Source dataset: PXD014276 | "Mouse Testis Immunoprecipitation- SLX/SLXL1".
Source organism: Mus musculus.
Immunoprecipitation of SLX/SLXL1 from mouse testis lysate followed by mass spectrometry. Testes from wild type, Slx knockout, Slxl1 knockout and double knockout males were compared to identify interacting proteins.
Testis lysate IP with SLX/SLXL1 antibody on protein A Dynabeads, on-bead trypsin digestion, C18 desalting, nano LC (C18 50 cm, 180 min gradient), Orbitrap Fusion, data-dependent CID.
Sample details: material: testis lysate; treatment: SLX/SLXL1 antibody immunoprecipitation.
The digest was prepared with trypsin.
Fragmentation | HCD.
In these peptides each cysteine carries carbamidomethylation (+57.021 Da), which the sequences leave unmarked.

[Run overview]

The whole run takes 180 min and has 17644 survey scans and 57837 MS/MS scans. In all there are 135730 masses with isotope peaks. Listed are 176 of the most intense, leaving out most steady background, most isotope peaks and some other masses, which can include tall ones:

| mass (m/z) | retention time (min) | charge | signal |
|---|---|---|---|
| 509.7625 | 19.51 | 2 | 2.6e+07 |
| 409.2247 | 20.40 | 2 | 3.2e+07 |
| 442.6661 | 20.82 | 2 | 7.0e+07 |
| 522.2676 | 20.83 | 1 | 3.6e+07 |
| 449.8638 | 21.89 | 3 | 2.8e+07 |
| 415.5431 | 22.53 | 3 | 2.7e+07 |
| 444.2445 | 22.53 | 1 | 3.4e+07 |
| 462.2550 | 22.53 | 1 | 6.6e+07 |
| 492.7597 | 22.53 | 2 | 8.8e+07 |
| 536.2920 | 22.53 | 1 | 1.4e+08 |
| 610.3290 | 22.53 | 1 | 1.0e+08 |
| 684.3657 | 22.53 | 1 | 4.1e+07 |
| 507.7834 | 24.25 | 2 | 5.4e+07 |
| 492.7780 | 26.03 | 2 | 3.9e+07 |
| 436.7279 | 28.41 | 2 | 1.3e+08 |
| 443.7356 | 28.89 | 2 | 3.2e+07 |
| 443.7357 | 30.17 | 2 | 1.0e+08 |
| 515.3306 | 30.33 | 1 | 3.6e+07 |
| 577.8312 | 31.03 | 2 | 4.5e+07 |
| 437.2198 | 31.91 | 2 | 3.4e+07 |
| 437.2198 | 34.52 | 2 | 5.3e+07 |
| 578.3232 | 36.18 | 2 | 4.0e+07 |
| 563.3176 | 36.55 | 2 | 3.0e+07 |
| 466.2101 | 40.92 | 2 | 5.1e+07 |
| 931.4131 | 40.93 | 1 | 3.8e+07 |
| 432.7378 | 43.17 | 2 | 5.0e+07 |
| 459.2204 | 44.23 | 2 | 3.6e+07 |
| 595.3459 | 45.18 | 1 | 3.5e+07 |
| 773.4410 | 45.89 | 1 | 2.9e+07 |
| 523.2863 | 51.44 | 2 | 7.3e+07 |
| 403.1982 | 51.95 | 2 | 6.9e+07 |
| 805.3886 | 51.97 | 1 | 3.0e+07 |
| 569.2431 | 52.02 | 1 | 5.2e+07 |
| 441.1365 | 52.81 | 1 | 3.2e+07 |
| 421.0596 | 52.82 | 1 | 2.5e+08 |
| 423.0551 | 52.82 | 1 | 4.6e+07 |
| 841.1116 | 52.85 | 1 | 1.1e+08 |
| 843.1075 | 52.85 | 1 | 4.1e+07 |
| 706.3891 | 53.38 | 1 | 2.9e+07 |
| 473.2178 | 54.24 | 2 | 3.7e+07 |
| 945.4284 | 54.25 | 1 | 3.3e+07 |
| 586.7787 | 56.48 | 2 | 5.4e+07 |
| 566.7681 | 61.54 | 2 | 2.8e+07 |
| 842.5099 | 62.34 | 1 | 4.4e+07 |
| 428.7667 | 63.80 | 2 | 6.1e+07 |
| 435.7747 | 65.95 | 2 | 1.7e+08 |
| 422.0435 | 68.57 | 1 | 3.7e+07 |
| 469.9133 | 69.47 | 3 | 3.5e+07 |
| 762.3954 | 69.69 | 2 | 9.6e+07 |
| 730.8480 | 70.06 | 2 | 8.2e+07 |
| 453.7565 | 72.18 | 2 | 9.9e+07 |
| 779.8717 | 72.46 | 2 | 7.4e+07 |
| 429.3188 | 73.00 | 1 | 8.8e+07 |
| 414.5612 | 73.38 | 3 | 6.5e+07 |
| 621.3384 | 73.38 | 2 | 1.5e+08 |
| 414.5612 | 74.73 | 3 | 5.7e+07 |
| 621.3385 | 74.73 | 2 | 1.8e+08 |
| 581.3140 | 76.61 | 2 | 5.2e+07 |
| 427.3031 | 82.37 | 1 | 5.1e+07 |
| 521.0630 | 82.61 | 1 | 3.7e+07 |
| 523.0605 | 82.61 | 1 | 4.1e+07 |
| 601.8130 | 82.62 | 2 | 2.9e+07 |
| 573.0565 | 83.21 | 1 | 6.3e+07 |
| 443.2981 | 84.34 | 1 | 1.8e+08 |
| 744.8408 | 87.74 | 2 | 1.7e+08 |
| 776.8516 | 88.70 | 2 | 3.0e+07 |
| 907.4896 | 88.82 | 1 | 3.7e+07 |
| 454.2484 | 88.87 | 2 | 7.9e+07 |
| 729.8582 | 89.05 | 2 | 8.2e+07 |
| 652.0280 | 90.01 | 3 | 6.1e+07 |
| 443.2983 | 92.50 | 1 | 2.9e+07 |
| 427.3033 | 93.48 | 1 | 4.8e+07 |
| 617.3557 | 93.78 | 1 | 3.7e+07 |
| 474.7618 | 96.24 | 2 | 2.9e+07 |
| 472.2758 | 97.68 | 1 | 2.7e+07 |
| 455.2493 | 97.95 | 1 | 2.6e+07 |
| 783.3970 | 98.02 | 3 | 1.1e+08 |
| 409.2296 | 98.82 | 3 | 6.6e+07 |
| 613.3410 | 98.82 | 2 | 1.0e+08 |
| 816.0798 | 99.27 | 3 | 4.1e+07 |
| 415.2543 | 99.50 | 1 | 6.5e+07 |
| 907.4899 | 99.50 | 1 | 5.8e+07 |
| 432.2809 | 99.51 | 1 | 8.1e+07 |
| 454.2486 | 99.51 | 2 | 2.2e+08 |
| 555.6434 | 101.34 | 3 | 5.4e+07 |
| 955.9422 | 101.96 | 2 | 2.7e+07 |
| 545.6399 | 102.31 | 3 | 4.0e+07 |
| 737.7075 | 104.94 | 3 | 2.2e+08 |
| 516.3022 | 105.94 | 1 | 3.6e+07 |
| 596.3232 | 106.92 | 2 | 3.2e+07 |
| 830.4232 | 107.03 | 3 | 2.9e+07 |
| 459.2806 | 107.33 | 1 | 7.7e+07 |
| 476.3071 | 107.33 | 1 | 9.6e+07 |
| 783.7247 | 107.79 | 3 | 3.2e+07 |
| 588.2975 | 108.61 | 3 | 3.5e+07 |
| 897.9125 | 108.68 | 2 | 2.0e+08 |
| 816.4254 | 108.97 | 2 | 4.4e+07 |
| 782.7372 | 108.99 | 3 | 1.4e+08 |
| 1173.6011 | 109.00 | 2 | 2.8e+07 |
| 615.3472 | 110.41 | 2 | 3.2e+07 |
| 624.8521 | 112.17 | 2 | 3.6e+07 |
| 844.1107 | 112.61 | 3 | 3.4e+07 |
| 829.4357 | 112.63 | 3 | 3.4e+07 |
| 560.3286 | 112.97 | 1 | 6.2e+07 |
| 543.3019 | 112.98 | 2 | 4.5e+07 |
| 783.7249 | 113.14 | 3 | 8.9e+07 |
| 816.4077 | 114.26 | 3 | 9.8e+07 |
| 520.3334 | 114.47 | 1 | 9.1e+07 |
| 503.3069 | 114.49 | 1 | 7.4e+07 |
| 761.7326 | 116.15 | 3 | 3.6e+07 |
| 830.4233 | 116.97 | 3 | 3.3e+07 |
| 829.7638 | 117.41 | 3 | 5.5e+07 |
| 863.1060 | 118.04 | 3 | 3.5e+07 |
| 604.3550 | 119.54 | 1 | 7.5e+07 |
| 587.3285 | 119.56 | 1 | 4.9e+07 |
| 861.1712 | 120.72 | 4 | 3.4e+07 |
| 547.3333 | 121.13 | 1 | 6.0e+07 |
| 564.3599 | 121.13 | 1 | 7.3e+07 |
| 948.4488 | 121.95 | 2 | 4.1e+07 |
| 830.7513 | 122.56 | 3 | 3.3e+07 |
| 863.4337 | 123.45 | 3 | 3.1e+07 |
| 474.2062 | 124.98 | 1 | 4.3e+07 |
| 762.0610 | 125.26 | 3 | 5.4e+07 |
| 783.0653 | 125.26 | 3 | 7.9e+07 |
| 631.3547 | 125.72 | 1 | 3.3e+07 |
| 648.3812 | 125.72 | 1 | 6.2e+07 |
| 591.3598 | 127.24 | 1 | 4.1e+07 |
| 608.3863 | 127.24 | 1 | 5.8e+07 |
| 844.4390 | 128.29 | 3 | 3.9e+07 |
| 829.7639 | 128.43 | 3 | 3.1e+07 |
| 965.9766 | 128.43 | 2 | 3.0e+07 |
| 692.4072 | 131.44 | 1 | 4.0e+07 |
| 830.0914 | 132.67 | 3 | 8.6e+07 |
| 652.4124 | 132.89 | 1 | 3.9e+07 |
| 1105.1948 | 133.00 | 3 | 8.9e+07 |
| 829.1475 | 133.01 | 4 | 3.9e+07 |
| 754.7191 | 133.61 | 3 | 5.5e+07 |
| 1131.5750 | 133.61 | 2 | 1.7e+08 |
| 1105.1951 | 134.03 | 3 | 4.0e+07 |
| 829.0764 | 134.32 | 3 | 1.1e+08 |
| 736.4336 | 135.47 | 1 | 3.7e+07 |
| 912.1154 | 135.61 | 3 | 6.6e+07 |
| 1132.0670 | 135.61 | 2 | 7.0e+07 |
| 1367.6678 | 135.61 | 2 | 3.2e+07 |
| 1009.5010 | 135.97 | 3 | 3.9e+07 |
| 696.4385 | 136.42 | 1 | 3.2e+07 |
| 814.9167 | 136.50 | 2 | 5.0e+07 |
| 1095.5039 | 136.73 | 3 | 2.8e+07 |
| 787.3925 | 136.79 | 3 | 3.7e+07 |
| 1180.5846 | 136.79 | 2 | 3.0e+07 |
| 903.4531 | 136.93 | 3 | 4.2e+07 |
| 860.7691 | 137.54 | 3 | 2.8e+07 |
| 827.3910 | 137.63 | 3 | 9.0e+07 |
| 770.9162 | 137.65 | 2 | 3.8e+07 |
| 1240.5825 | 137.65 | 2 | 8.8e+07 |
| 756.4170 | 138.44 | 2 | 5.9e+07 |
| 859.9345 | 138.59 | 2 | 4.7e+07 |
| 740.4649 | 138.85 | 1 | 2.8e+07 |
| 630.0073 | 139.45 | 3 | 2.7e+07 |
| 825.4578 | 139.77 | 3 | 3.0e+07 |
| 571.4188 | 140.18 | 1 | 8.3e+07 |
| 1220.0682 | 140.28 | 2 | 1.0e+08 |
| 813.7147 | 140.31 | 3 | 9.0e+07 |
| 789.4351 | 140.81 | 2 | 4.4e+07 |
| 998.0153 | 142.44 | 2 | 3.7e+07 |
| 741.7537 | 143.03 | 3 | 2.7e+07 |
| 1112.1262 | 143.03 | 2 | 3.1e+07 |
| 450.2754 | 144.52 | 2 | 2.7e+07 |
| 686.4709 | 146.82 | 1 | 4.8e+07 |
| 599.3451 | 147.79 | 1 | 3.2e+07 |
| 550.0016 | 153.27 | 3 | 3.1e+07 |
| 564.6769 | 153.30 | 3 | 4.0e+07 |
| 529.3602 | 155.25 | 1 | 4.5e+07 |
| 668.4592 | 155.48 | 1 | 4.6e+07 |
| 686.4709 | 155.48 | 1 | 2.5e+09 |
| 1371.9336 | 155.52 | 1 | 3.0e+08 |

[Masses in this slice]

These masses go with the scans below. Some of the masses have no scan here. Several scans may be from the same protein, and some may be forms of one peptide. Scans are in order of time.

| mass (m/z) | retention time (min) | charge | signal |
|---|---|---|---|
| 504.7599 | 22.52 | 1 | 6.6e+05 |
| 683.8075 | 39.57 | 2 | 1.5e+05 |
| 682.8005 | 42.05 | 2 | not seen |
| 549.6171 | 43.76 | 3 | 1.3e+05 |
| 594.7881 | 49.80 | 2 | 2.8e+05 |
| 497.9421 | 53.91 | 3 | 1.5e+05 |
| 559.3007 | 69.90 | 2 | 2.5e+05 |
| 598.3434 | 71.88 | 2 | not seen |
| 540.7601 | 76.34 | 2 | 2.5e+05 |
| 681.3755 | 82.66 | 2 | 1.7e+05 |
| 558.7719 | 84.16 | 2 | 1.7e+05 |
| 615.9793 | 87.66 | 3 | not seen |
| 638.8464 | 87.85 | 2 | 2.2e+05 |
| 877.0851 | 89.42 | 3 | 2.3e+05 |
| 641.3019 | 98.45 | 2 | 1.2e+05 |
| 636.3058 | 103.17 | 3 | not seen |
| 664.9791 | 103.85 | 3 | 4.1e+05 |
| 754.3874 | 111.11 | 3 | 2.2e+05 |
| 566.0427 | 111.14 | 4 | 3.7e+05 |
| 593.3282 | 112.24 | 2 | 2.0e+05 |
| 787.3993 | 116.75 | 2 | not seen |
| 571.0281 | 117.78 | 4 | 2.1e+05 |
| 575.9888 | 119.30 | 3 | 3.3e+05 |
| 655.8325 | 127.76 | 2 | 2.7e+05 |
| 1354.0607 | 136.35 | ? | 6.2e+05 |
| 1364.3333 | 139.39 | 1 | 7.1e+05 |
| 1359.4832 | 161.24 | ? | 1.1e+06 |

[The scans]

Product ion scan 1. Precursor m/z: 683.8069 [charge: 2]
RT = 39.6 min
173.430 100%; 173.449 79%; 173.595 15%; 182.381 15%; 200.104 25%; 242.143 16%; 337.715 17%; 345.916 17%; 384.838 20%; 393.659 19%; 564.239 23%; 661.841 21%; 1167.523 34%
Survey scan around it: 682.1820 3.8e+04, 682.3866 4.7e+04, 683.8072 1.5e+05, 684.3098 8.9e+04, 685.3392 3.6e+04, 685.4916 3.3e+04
Marked peaks: 564.24: y4 | 1167.52: y9 | 200.10: b2
Candidates, best first: {"AQEAFQQCEQK": 0.60}
Source protein: Coiled-coil domain-containing protein 66 (Ccdc66, Q6NS45), if the peptide is right

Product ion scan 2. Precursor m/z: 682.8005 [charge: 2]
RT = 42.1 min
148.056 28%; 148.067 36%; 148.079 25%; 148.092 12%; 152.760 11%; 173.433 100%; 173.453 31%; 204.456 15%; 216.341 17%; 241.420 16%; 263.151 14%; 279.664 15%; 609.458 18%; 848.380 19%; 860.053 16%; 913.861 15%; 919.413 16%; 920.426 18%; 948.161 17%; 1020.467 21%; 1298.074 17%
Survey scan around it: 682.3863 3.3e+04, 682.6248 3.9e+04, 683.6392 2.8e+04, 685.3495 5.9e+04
Marked peaks: 848.38: y8 | 919.41: y9 | 1020.47: y10
Candidates, best first: {"NTETASGIGDEDR": 0.90}
Source protein: Tubby-related protein 2 (Tulp2, P46686)

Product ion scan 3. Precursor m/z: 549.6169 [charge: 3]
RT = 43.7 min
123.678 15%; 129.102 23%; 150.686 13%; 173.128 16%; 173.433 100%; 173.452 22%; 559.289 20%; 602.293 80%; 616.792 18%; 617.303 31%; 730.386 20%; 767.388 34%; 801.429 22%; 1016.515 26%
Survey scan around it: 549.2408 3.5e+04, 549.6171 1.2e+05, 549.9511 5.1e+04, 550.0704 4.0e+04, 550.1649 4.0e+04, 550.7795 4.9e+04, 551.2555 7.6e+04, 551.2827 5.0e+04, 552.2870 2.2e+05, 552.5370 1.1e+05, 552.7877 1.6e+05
Marked peaks: 602.29: y5 | 730.39: y6 | 801.43: y7 | 1016.52: y9 | 559.29: y10^2+ | 616.79: y11^2+ | 767.39: y14^2+ | 173.13: a2
Candidates, best first: {"ISTLDTSQAKPENSR": 0.99}
Source protein: Coiled-coil domain-containing protein 66 (Ccdc66, Q6NS45)

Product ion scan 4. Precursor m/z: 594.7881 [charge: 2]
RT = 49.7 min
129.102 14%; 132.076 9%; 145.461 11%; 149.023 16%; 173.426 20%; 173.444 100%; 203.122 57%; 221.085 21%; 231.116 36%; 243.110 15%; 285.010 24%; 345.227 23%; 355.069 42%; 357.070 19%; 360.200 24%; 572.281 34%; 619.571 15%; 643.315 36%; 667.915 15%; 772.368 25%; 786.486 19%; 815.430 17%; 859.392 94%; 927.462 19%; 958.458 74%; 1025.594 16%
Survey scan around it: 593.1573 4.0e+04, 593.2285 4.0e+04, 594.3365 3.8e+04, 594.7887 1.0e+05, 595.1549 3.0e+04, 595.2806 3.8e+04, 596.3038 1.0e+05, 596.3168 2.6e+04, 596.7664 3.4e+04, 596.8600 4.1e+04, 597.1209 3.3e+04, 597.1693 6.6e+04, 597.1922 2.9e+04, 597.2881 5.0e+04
Marked peaks: 360.20: y3 | 572.28: y5 | 643.32: y6 | 772.37: y7 | 859.39: y8 | 958.46: y9 | 231.12: b2 | 203.12: a2
Candidates, best first: {"MVVSEAPDGQR": 0.99}
Source protein: Oxysterol-binding protein (Osbpl7, A2A716)

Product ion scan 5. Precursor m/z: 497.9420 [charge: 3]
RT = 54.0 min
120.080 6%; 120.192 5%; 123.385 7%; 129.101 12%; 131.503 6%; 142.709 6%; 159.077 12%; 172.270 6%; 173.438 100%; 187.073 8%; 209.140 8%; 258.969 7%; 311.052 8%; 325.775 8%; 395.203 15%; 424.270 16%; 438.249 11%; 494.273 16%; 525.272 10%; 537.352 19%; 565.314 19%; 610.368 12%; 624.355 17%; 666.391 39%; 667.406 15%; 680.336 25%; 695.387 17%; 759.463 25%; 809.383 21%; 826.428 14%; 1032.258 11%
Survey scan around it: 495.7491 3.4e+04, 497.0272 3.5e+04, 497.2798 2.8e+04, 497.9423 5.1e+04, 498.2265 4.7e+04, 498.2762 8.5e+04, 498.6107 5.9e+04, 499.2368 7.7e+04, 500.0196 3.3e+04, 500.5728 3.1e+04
Marked peaks: 438.25: y4 | 525.27: y5 | 624.36: y6 | 695.39: y7 | 826.43: y8 | 424.27: b4 | 537.35: b5 | 666.39: b6 | 129.10: y1-H2O
Candidates, best first: {"ARPVLEMAVSHGPK": 0.99}
Source protein: Coiled-coil domain-containing protein 66 (Ccdc66, Q6NS45)
Looks chimeric with: DAEDAVYGR [z=2] - 187.07: b2 | 395.20: y3 | 494.27: y4 | 565.31: y5 | 680.34: y6 | 809.38: y7

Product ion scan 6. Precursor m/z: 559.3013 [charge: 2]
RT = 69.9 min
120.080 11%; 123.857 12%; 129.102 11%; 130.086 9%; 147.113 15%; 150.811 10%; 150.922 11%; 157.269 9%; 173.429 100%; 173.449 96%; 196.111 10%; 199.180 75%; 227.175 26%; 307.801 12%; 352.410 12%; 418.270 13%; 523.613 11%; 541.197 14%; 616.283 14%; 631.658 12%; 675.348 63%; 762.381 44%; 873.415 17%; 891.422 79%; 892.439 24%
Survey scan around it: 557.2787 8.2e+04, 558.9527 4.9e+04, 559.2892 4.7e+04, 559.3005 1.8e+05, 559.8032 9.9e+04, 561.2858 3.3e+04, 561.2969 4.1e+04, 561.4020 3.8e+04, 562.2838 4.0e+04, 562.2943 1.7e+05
Marked peaks: 147.11: y1 | 418.27: y4 | 675.35: y6 | 762.38: y7 | 891.42: y8 | 227.18: b2 | 129.10: y1-H2O | 130.09: y1-NH3 | 873.42: y8-H2O | 199.18: a2
Candidates, best first: {"LLESPCSAIK": 0.95}
Source protein: Coiled-coil domain-containing protein 66 (Ccdc66, Q6NS45)

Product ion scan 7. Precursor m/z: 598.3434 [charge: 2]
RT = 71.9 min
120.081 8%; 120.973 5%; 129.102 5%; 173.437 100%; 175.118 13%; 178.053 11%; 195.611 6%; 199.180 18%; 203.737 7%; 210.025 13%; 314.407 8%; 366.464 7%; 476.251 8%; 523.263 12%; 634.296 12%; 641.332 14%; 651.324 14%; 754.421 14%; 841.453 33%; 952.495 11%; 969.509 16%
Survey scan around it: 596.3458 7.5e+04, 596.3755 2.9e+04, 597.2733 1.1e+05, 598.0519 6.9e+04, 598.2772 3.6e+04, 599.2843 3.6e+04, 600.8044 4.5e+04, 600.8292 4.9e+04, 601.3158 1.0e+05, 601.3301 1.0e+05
Marked peaks: 175.12: y1 | 641.33: y5 | 754.42: y6 | 841.45: y7 | 969.51: y8 | 952.50: y8-NH3 | 476.25: y8-H2O^2+ | 199.18: a2
Candidates, best first: {"LLQSLESLHR": 0.99}
Source protein: Oxysterol-binding protein (Osbpl7, A2A716)

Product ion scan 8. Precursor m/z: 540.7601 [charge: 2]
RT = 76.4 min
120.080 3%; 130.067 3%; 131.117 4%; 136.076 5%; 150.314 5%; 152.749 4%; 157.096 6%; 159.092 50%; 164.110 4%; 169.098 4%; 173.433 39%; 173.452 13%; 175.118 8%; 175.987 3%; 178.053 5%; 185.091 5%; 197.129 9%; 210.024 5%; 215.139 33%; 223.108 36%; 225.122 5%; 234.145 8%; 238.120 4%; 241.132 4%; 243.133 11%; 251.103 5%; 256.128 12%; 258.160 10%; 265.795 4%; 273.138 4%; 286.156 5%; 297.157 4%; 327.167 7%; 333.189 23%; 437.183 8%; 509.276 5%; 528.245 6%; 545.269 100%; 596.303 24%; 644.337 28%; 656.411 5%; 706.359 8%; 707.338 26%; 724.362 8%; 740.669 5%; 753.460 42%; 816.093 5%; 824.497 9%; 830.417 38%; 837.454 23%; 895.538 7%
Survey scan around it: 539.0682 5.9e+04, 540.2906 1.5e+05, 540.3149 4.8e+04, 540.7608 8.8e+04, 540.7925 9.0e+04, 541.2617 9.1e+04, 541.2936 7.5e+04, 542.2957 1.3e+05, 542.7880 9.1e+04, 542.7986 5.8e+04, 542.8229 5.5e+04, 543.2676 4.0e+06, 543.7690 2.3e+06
Marked peaks: 175.12: y1 | 333.19: y3 | 545.27: y5 | 273.14: y5^2+ | 644.34: y6 | 830.42: y7 | 251.10: b2 | 437.18: b3 | 528.25: y5-NH3 | 223.11: a2 | 197.13: internal VP | 258.16: internal WV-CO | 286.16: internal WV | 136.08: Y immonium | 159.09: W immonium
Candidates, best first: {"SYWVPDSAR": 0.99}
Source protein: Tubby-related protein 2 (Tulp2, P46686)
Looks chimeric with: ELLQSFQSK [z=2] - 234.15: y2 | 243.13: b2 | 509.28: y4 | 596.30: y5 | 724.36: y6 | 837.45: y7

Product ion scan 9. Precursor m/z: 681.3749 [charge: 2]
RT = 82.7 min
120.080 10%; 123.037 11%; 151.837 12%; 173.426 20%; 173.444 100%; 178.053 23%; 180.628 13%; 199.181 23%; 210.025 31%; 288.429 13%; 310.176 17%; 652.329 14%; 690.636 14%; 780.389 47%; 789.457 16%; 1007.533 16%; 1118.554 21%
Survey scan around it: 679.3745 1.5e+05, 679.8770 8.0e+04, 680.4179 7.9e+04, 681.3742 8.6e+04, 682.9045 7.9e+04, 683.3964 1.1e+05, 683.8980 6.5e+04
Marked peaks: 310.18: y2 | 652.33: y5 | 780.39: y7 | 1007.53: y9 | 1118.55: y10-NH3 | 199.18: a2
Candidates, best first: {"LIQNLGAQVDYK": 0.90}
Source protein: Coiled-coil domain-containing protein 66 (Ccdc66, Q6NS45)

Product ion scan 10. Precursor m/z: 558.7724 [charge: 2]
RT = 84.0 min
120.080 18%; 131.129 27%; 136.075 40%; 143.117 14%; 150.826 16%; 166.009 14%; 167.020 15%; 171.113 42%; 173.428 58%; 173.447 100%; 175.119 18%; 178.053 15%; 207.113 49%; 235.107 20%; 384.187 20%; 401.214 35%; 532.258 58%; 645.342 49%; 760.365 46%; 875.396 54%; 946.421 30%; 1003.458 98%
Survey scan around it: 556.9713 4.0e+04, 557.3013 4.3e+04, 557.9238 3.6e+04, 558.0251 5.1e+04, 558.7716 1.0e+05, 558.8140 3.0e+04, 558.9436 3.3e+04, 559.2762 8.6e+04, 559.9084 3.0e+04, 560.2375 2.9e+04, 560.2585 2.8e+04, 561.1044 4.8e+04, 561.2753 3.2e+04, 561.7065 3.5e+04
Marked peaks: 175.12: y1 | 401.21: y3 | 532.26: y4 | 645.34: y5 | 760.37: y6 | 875.40: y7 | 946.42: y8 | 1003.46: y9 | 171.11: b2 | 384.19: y3-NH3 | 143.12: a2
Candidates, best first: {"LGADDIMPER": 0.99}
Source protein: Oxysterol-binding protein (Osbpl7, A2A716)

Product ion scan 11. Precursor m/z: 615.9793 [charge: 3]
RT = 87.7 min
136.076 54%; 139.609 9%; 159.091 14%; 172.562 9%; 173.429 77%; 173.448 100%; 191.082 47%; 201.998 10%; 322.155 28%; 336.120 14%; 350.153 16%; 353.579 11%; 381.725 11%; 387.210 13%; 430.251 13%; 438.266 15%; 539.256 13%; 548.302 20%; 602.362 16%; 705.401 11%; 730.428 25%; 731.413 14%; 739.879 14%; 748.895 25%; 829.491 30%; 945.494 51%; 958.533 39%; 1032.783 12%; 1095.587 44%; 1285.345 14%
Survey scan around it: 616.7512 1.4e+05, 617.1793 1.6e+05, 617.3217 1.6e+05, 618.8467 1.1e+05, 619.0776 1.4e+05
Marked peaks: 602.36: y6 | 730.43: y7 | 829.49: y8 | 958.53: y9 | 1095.59: y10 | 548.30: y10^2+ | 748.90: y14^2+ | 350.15: b2 | 739.88: y14-H2O^2+ | 322.16: a2 | 136.08: Y immonium | 159.09: W immonium
Candidates, best first: {"YWSSNIHEVQGAVLSR": 0.90}
Source protein: Oxysterol-binding protein (Osbpl7, A2A716)

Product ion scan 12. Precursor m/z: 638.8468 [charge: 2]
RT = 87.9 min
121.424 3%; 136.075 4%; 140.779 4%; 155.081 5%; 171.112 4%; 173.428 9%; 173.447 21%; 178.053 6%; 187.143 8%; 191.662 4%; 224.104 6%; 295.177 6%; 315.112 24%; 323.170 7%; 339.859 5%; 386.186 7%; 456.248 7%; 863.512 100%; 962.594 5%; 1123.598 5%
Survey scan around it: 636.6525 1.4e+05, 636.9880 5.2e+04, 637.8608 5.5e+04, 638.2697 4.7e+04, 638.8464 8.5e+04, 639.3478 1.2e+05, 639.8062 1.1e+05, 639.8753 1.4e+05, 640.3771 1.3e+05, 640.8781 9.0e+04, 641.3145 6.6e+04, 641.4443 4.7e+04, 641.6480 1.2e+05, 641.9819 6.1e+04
Marked peaks: 863.51: y9 | 962.59: y10 | 155.08: b2 | 315.11: b3 | 171.11: internal GI
Candidates, best first: {"GPCVPGIAVGPPR": 0.90}
Source protein: Oxysterol-binding protein (Osbpl7, A2A716)

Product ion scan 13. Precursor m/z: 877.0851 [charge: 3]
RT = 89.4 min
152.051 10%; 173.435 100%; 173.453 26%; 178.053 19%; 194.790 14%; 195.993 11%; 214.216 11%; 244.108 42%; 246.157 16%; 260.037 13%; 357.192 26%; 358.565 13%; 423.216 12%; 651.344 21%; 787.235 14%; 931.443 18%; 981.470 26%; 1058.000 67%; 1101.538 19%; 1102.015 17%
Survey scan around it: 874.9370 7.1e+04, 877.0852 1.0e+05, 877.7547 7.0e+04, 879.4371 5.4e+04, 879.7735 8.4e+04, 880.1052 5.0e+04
Marked peaks: 246.16: y2 | 1058.00: y20^2+ | 244.11: b2 | 357.19: b3
Candidates, best first: {"GWLASPGPGISQEEKEEEVGSTDAR": 0.60}
Source protein: Tubby-related protein 2 (Tulp2, P46686), if the peptide is right

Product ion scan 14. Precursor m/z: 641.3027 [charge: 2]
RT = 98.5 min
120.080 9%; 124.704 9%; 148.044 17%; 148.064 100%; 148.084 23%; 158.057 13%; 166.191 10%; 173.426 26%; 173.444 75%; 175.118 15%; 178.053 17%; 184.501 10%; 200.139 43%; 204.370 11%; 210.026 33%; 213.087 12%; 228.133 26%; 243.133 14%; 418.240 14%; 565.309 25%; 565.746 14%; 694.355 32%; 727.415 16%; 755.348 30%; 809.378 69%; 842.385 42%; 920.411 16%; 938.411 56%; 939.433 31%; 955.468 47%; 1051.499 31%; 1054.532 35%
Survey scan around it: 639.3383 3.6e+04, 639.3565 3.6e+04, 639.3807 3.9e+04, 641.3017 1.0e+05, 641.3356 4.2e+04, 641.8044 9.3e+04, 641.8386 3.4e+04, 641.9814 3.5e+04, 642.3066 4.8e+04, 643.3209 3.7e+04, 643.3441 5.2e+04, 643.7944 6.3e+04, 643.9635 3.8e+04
Marked peaks: 175.12: y1 | 418.24: y4 | 565.31: y5 | 694.36: y6 | 809.38: y7 | 938.41: y8 | 1051.50: y9 | 920.41: y8-H2O | 213.09: b2-H2O | 120.08: F immonium
Candidates, best first: {"ETLEDEFSGVR": 0.99}
Source protein: Tubby-related protein 2 (Tulp2, P46686)
Looks chimeric with: NIVLSGGSTMFR [z=2] - 228.13: b2 | 755.35: y7 | 842.39: y8 | 955.47: y9 | 1054.53: y10

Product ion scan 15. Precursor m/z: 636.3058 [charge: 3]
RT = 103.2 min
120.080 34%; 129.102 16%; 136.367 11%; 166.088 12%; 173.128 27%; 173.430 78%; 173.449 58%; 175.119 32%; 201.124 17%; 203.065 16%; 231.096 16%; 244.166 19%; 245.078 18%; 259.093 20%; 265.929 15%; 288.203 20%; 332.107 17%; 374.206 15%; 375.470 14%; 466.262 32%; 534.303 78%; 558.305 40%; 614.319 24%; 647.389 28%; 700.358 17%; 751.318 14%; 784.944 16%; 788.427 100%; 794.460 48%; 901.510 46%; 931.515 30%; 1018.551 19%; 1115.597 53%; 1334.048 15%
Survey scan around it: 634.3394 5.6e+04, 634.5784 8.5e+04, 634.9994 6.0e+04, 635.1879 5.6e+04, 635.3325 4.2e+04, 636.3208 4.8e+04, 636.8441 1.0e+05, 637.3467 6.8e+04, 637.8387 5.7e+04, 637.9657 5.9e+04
Marked peaks: 175.12: y1 | 534.30: y4 | 647.39: y5 | 794.46: y6 | 931.52: y7 | 466.26: y7^2+ | 1018.55: y8 | 1115.60: y9 | 558.31: y9^2+ | 201.12: b2 | 614.32: y10-NH3^2+ | 173.13: a2 | 203.07: internal SD | 245.08: internal DE | 332.11: internal SDE | 374.21: internal IPY | 120.08: F immonium
Candidates, best first: {"LSDEMSEPSHFIPYVR": 0.99}
Source protein: Coiled-coil domain-containing protein 66 (Ccdc66, Q6NS45)

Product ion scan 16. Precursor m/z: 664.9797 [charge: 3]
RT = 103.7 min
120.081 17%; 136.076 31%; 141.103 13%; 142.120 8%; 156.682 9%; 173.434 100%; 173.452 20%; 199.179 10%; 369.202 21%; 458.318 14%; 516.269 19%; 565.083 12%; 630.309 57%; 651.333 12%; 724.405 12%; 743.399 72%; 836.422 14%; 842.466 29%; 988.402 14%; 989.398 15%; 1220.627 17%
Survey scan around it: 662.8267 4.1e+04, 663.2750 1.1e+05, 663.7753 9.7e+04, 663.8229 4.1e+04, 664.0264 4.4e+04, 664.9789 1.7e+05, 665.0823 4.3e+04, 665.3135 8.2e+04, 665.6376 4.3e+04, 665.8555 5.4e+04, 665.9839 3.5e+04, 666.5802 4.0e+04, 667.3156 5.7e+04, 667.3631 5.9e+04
Marked peaks: 369.20: y3 | 516.27: y4 | 630.31: y5 | 743.40: y6 | 842.47: y7 | 1220.63: y11 | 988.40: b10 | 141.10: a2 | 120.08: F immonium | 136.08: Y immonium | 989.40: b10 13C
Candidates, best first: {"APSWSDESGAYVLNFHGR": 0.90}
Source protein: Tubby-related protein 2 (Tulp2, P46686)

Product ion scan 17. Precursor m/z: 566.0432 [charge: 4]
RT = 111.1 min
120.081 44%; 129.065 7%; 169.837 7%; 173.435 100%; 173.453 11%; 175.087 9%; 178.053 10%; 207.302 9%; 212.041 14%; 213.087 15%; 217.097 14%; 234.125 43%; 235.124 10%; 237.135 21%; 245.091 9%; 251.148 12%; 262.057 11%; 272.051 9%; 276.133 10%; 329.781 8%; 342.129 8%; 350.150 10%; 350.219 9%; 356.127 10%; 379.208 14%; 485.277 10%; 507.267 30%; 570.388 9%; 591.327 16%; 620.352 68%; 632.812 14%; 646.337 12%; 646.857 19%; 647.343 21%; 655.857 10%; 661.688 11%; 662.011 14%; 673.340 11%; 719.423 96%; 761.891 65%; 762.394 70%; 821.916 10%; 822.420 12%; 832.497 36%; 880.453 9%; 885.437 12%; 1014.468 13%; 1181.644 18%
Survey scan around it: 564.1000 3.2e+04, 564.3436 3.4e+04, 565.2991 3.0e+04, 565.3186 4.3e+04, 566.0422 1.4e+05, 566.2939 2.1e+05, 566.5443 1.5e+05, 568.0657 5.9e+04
Marked peaks: 379.21: y3 | 507.27: y4 | 620.35: y5 | 719.42: y6 | 832.50: y7 | 485.28: y8^2+ | 1181.64: y10 | 591.33: y10^2+ | 655.86: y11^2+ | 761.89: y13^2+ | 647.34: y11-NH3^2+ | 821.92: y14-NH3^2+ | 245.09: b2-NH3 | 234.13: a2 | 213.09: internal PD | 237.14: internal VH | 251.15: internal HL | 276.13: internal FQ | 342.13: internal PDE | 350.22: internal IVH | 120.08: F immonium | 762.39: y13^2+ 13C | 822.42: y14-NH3^2+ 13C
Candidates, best first: {"NFQIVHPDEPDHLVLQFGR": 0.99}
Source protein: Tubby-related protein 2 (Tulp2, P46686)

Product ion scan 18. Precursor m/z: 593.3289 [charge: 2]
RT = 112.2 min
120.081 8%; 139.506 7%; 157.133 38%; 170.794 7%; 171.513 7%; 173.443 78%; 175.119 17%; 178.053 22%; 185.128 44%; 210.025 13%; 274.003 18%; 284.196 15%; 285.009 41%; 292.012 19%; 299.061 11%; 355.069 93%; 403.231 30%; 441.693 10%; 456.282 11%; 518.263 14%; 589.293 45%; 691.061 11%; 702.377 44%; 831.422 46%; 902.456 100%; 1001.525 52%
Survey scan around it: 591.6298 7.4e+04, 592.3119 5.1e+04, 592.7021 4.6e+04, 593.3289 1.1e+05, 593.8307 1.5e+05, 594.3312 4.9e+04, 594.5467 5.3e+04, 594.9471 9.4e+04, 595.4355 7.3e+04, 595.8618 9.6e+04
Marked peaks: 175.12: y1 | 403.23: y3 | 589.29: y5 | 702.38: y6 | 831.42: y7 | 902.46: y8 | 1001.53: y9 | 185.13: b2 | 284.20: b3 | 157.13: a2
Candidates, best first: {"ALVAELADLDR": 0.99}
Source protein: Structural maintenance of chromosomes protein 1B (Smc1b, Q920F6)

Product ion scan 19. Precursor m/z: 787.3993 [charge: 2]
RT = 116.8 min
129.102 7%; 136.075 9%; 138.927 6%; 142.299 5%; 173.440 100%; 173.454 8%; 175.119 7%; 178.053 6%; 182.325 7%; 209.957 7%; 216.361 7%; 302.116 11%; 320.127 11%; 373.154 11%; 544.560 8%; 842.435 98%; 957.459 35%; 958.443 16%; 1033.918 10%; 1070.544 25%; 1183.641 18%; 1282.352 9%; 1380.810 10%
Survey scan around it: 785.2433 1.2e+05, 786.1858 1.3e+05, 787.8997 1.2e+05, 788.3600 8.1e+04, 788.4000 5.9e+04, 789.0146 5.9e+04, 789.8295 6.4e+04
Marked peaks: 175.12: y1 | 842.44: y7 | 957.46: y8 | 1070.54: y9 | 320.13: b3 | 302.12: b3-H2O | 373.15: b4-H2O
Candidates, best first: {"SMTALLDPAQIEER": 0.90}
Source protein: Coiled-coil domain-containing protein 66 (Ccdc66, Q6NS45)

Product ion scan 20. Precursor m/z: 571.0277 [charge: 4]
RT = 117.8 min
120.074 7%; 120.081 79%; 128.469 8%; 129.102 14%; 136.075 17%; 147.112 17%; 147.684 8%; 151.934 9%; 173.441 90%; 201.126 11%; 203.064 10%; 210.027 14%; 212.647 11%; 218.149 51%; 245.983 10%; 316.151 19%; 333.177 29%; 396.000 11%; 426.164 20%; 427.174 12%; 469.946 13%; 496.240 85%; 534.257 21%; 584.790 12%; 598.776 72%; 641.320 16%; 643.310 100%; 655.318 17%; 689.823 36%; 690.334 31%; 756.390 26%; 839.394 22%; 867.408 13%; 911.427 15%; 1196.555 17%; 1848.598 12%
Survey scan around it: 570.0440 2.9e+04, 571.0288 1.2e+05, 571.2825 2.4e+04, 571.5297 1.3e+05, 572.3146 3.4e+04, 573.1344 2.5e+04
Marked peaks: 147.11: y1 | 218.15: y2 | 333.18: y3 | 496.24: y4 | 643.31: y5 | 756.39: y6 | 203.06: b2 | 316.15: b3 | 839.39: b7 | 534.26: b9^2+ | 1196.56: b10 | 598.78: b10^2+ | 655.32: b11^2+ | 129.10: y1-H2O | 201.13: y2-NH3 | 867.41: y7-H2O | 427.17: b4-H2O | 689.82: b12-H2O^2+ | 426.16: internal FYD | 120.08: F immonium | 136.08: Y immonium
Candidates, best first: {"DSIEKEHVEEISELFYDAK": 0.99}
Source protein: RuvB-like 1 (Ruvbl1, P60122)

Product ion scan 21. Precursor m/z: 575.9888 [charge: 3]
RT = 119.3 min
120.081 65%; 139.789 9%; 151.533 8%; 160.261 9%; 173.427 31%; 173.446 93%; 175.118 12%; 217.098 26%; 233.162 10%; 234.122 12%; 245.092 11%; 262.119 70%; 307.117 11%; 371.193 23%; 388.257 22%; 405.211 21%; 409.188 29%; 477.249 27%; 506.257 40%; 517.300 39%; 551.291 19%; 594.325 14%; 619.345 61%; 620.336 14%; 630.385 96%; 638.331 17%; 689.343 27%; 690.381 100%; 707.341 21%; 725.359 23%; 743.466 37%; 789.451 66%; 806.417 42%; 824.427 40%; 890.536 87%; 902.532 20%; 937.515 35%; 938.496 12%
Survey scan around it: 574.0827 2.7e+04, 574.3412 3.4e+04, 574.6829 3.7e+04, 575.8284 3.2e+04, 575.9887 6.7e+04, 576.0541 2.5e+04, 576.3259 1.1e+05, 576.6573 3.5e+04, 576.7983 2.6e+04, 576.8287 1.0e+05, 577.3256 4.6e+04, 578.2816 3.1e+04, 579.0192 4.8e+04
Marked peaks: 175.12: y1 | 405.21: y3 | 506.26: y4 | 619.35: y5 | 690.38: y6 | 789.45: y7 | 902.53: y8 | 551.29: b5 | 638.33: b6 | 725.36: b7 | 824.43: b8 | 937.52: b9 | 707.34: b7-H2O | 806.42: b8-H2O
Candidates, best first: {"VHNSLSSVLVALTTER": 0.99}
Source protein: Oxysterol-binding protein (Osbpl7, A2A716)
Looks chimeric with: FNFIIEQIK [z=2] - 262.12: b2 | 388.26: y3 | 409.19: b3 | 517.30: y4 | 630.39: y5 | 743.47: y6 | 890.54: y7

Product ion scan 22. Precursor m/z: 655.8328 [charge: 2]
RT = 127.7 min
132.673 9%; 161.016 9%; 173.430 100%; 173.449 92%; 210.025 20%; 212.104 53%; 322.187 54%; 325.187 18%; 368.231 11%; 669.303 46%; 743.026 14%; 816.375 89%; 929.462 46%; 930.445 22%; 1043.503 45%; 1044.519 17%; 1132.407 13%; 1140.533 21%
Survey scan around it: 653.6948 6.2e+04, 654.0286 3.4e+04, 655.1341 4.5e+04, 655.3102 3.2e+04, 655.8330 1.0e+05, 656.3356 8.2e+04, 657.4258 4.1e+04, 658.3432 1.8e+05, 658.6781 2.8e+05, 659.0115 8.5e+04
Marked peaks: 322.19: y2 | 669.30: y5 | 816.38: y6 | 929.46: y7 | 1043.50: y8 | 1140.53: y9 | 212.10: internal PN | 325.19: internal PNI
Candidates, best first: {"VAPNIFTMDFR": 0.99}
Source protein: Tubby-related protein 2 (Tulp2, P46686)

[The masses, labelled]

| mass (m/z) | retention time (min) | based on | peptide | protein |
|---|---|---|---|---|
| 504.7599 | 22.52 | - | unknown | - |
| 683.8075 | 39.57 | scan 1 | AQEAFQQCEQK (uncertain) | Ccdc66, if the peptide is right |
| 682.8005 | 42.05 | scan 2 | NTETASGIGDEDR | Tulp2 |
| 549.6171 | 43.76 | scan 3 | ISTLDTSQAKPENSR | Ccdc66 |
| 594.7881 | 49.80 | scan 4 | MVVSEAPDGQR | Osbpl7 |
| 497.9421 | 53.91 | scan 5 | ARPVLEMAVSHGPK | Ccdc66 |
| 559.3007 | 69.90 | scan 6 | LLESPCSAIK | Ccdc66 |
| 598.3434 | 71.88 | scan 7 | LLQSLESLHR | Osbpl7 |
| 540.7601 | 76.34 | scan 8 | SYWVPDSAR | Tulp2 |
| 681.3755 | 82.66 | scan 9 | LIQNLGAQVDYK | Ccdc66 |
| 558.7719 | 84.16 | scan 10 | LGADDIMPER | Osbpl7 |
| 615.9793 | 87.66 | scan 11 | YWSSNIHEVQGAVLSR | Osbpl7 |
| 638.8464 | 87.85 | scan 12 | GPCVPGIAVGPPR | Osbpl7 |
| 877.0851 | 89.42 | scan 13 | GWLASPGPGISQEEKEEEVGSTDAR (uncertain) | Tulp2, if the peptide is right |
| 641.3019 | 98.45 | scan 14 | ETLEDEFSGVR | Tulp2 |
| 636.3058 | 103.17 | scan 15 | LSDEMSEPSHFIPYVR | Ccdc66 |
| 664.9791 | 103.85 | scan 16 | APSWSDESGAYVLNFHGR | Tulp2 |
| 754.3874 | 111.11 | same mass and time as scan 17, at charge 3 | NFQIVHPDEPDHLVLQFGR | Tulp2 |
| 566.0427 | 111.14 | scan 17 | NFQIVHPDEPDHLVLQFGR | Tulp2 |
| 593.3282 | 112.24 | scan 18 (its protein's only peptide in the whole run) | ALVAELADLDR | Smc1b (rests on one peptide) |
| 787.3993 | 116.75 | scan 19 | SMTALLDPAQIEER | Ccdc66 |
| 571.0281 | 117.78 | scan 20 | DSIEKEHVEEISELFYDAK | Ruvbl1 |
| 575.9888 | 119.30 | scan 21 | VHNSLSSVLVALTTER | Osbpl7 |
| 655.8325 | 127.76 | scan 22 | VAPNIFTMDFR | Tulp2 |
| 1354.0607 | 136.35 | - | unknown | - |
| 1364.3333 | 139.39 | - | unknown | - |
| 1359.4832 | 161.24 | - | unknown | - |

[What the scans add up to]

- Scans 2, 8, 14, 16, 17 and 22: 6 peptides of Tubby-related protein 2 (Tulp2, P46686). These scans cover residues 23-33, 244-256, 410-418, 485-502 and 510-539 of its 562 residues. Scan 13 may belong here too.
- Scans 3, 5, 6, 9, 15 and 19: 6 peptides of Coiled-coil domain-containing protein 66 (Ccdc66, Q6NS45). These scans cover residues 73-87, 313-322, 422-435, 441-454, 562-573 and 823-838 of its 935 residues. Scan 1 may belong here too.
- Scans 4, 7, 10, 11, 12 and 21: 6 peptides of Oxysterol-binding protein (Osbpl7, A2A716). These scans cover residues 40-49, 209-218, 305-320, 335-345, 446-458 and 673-688 of its 837 residues.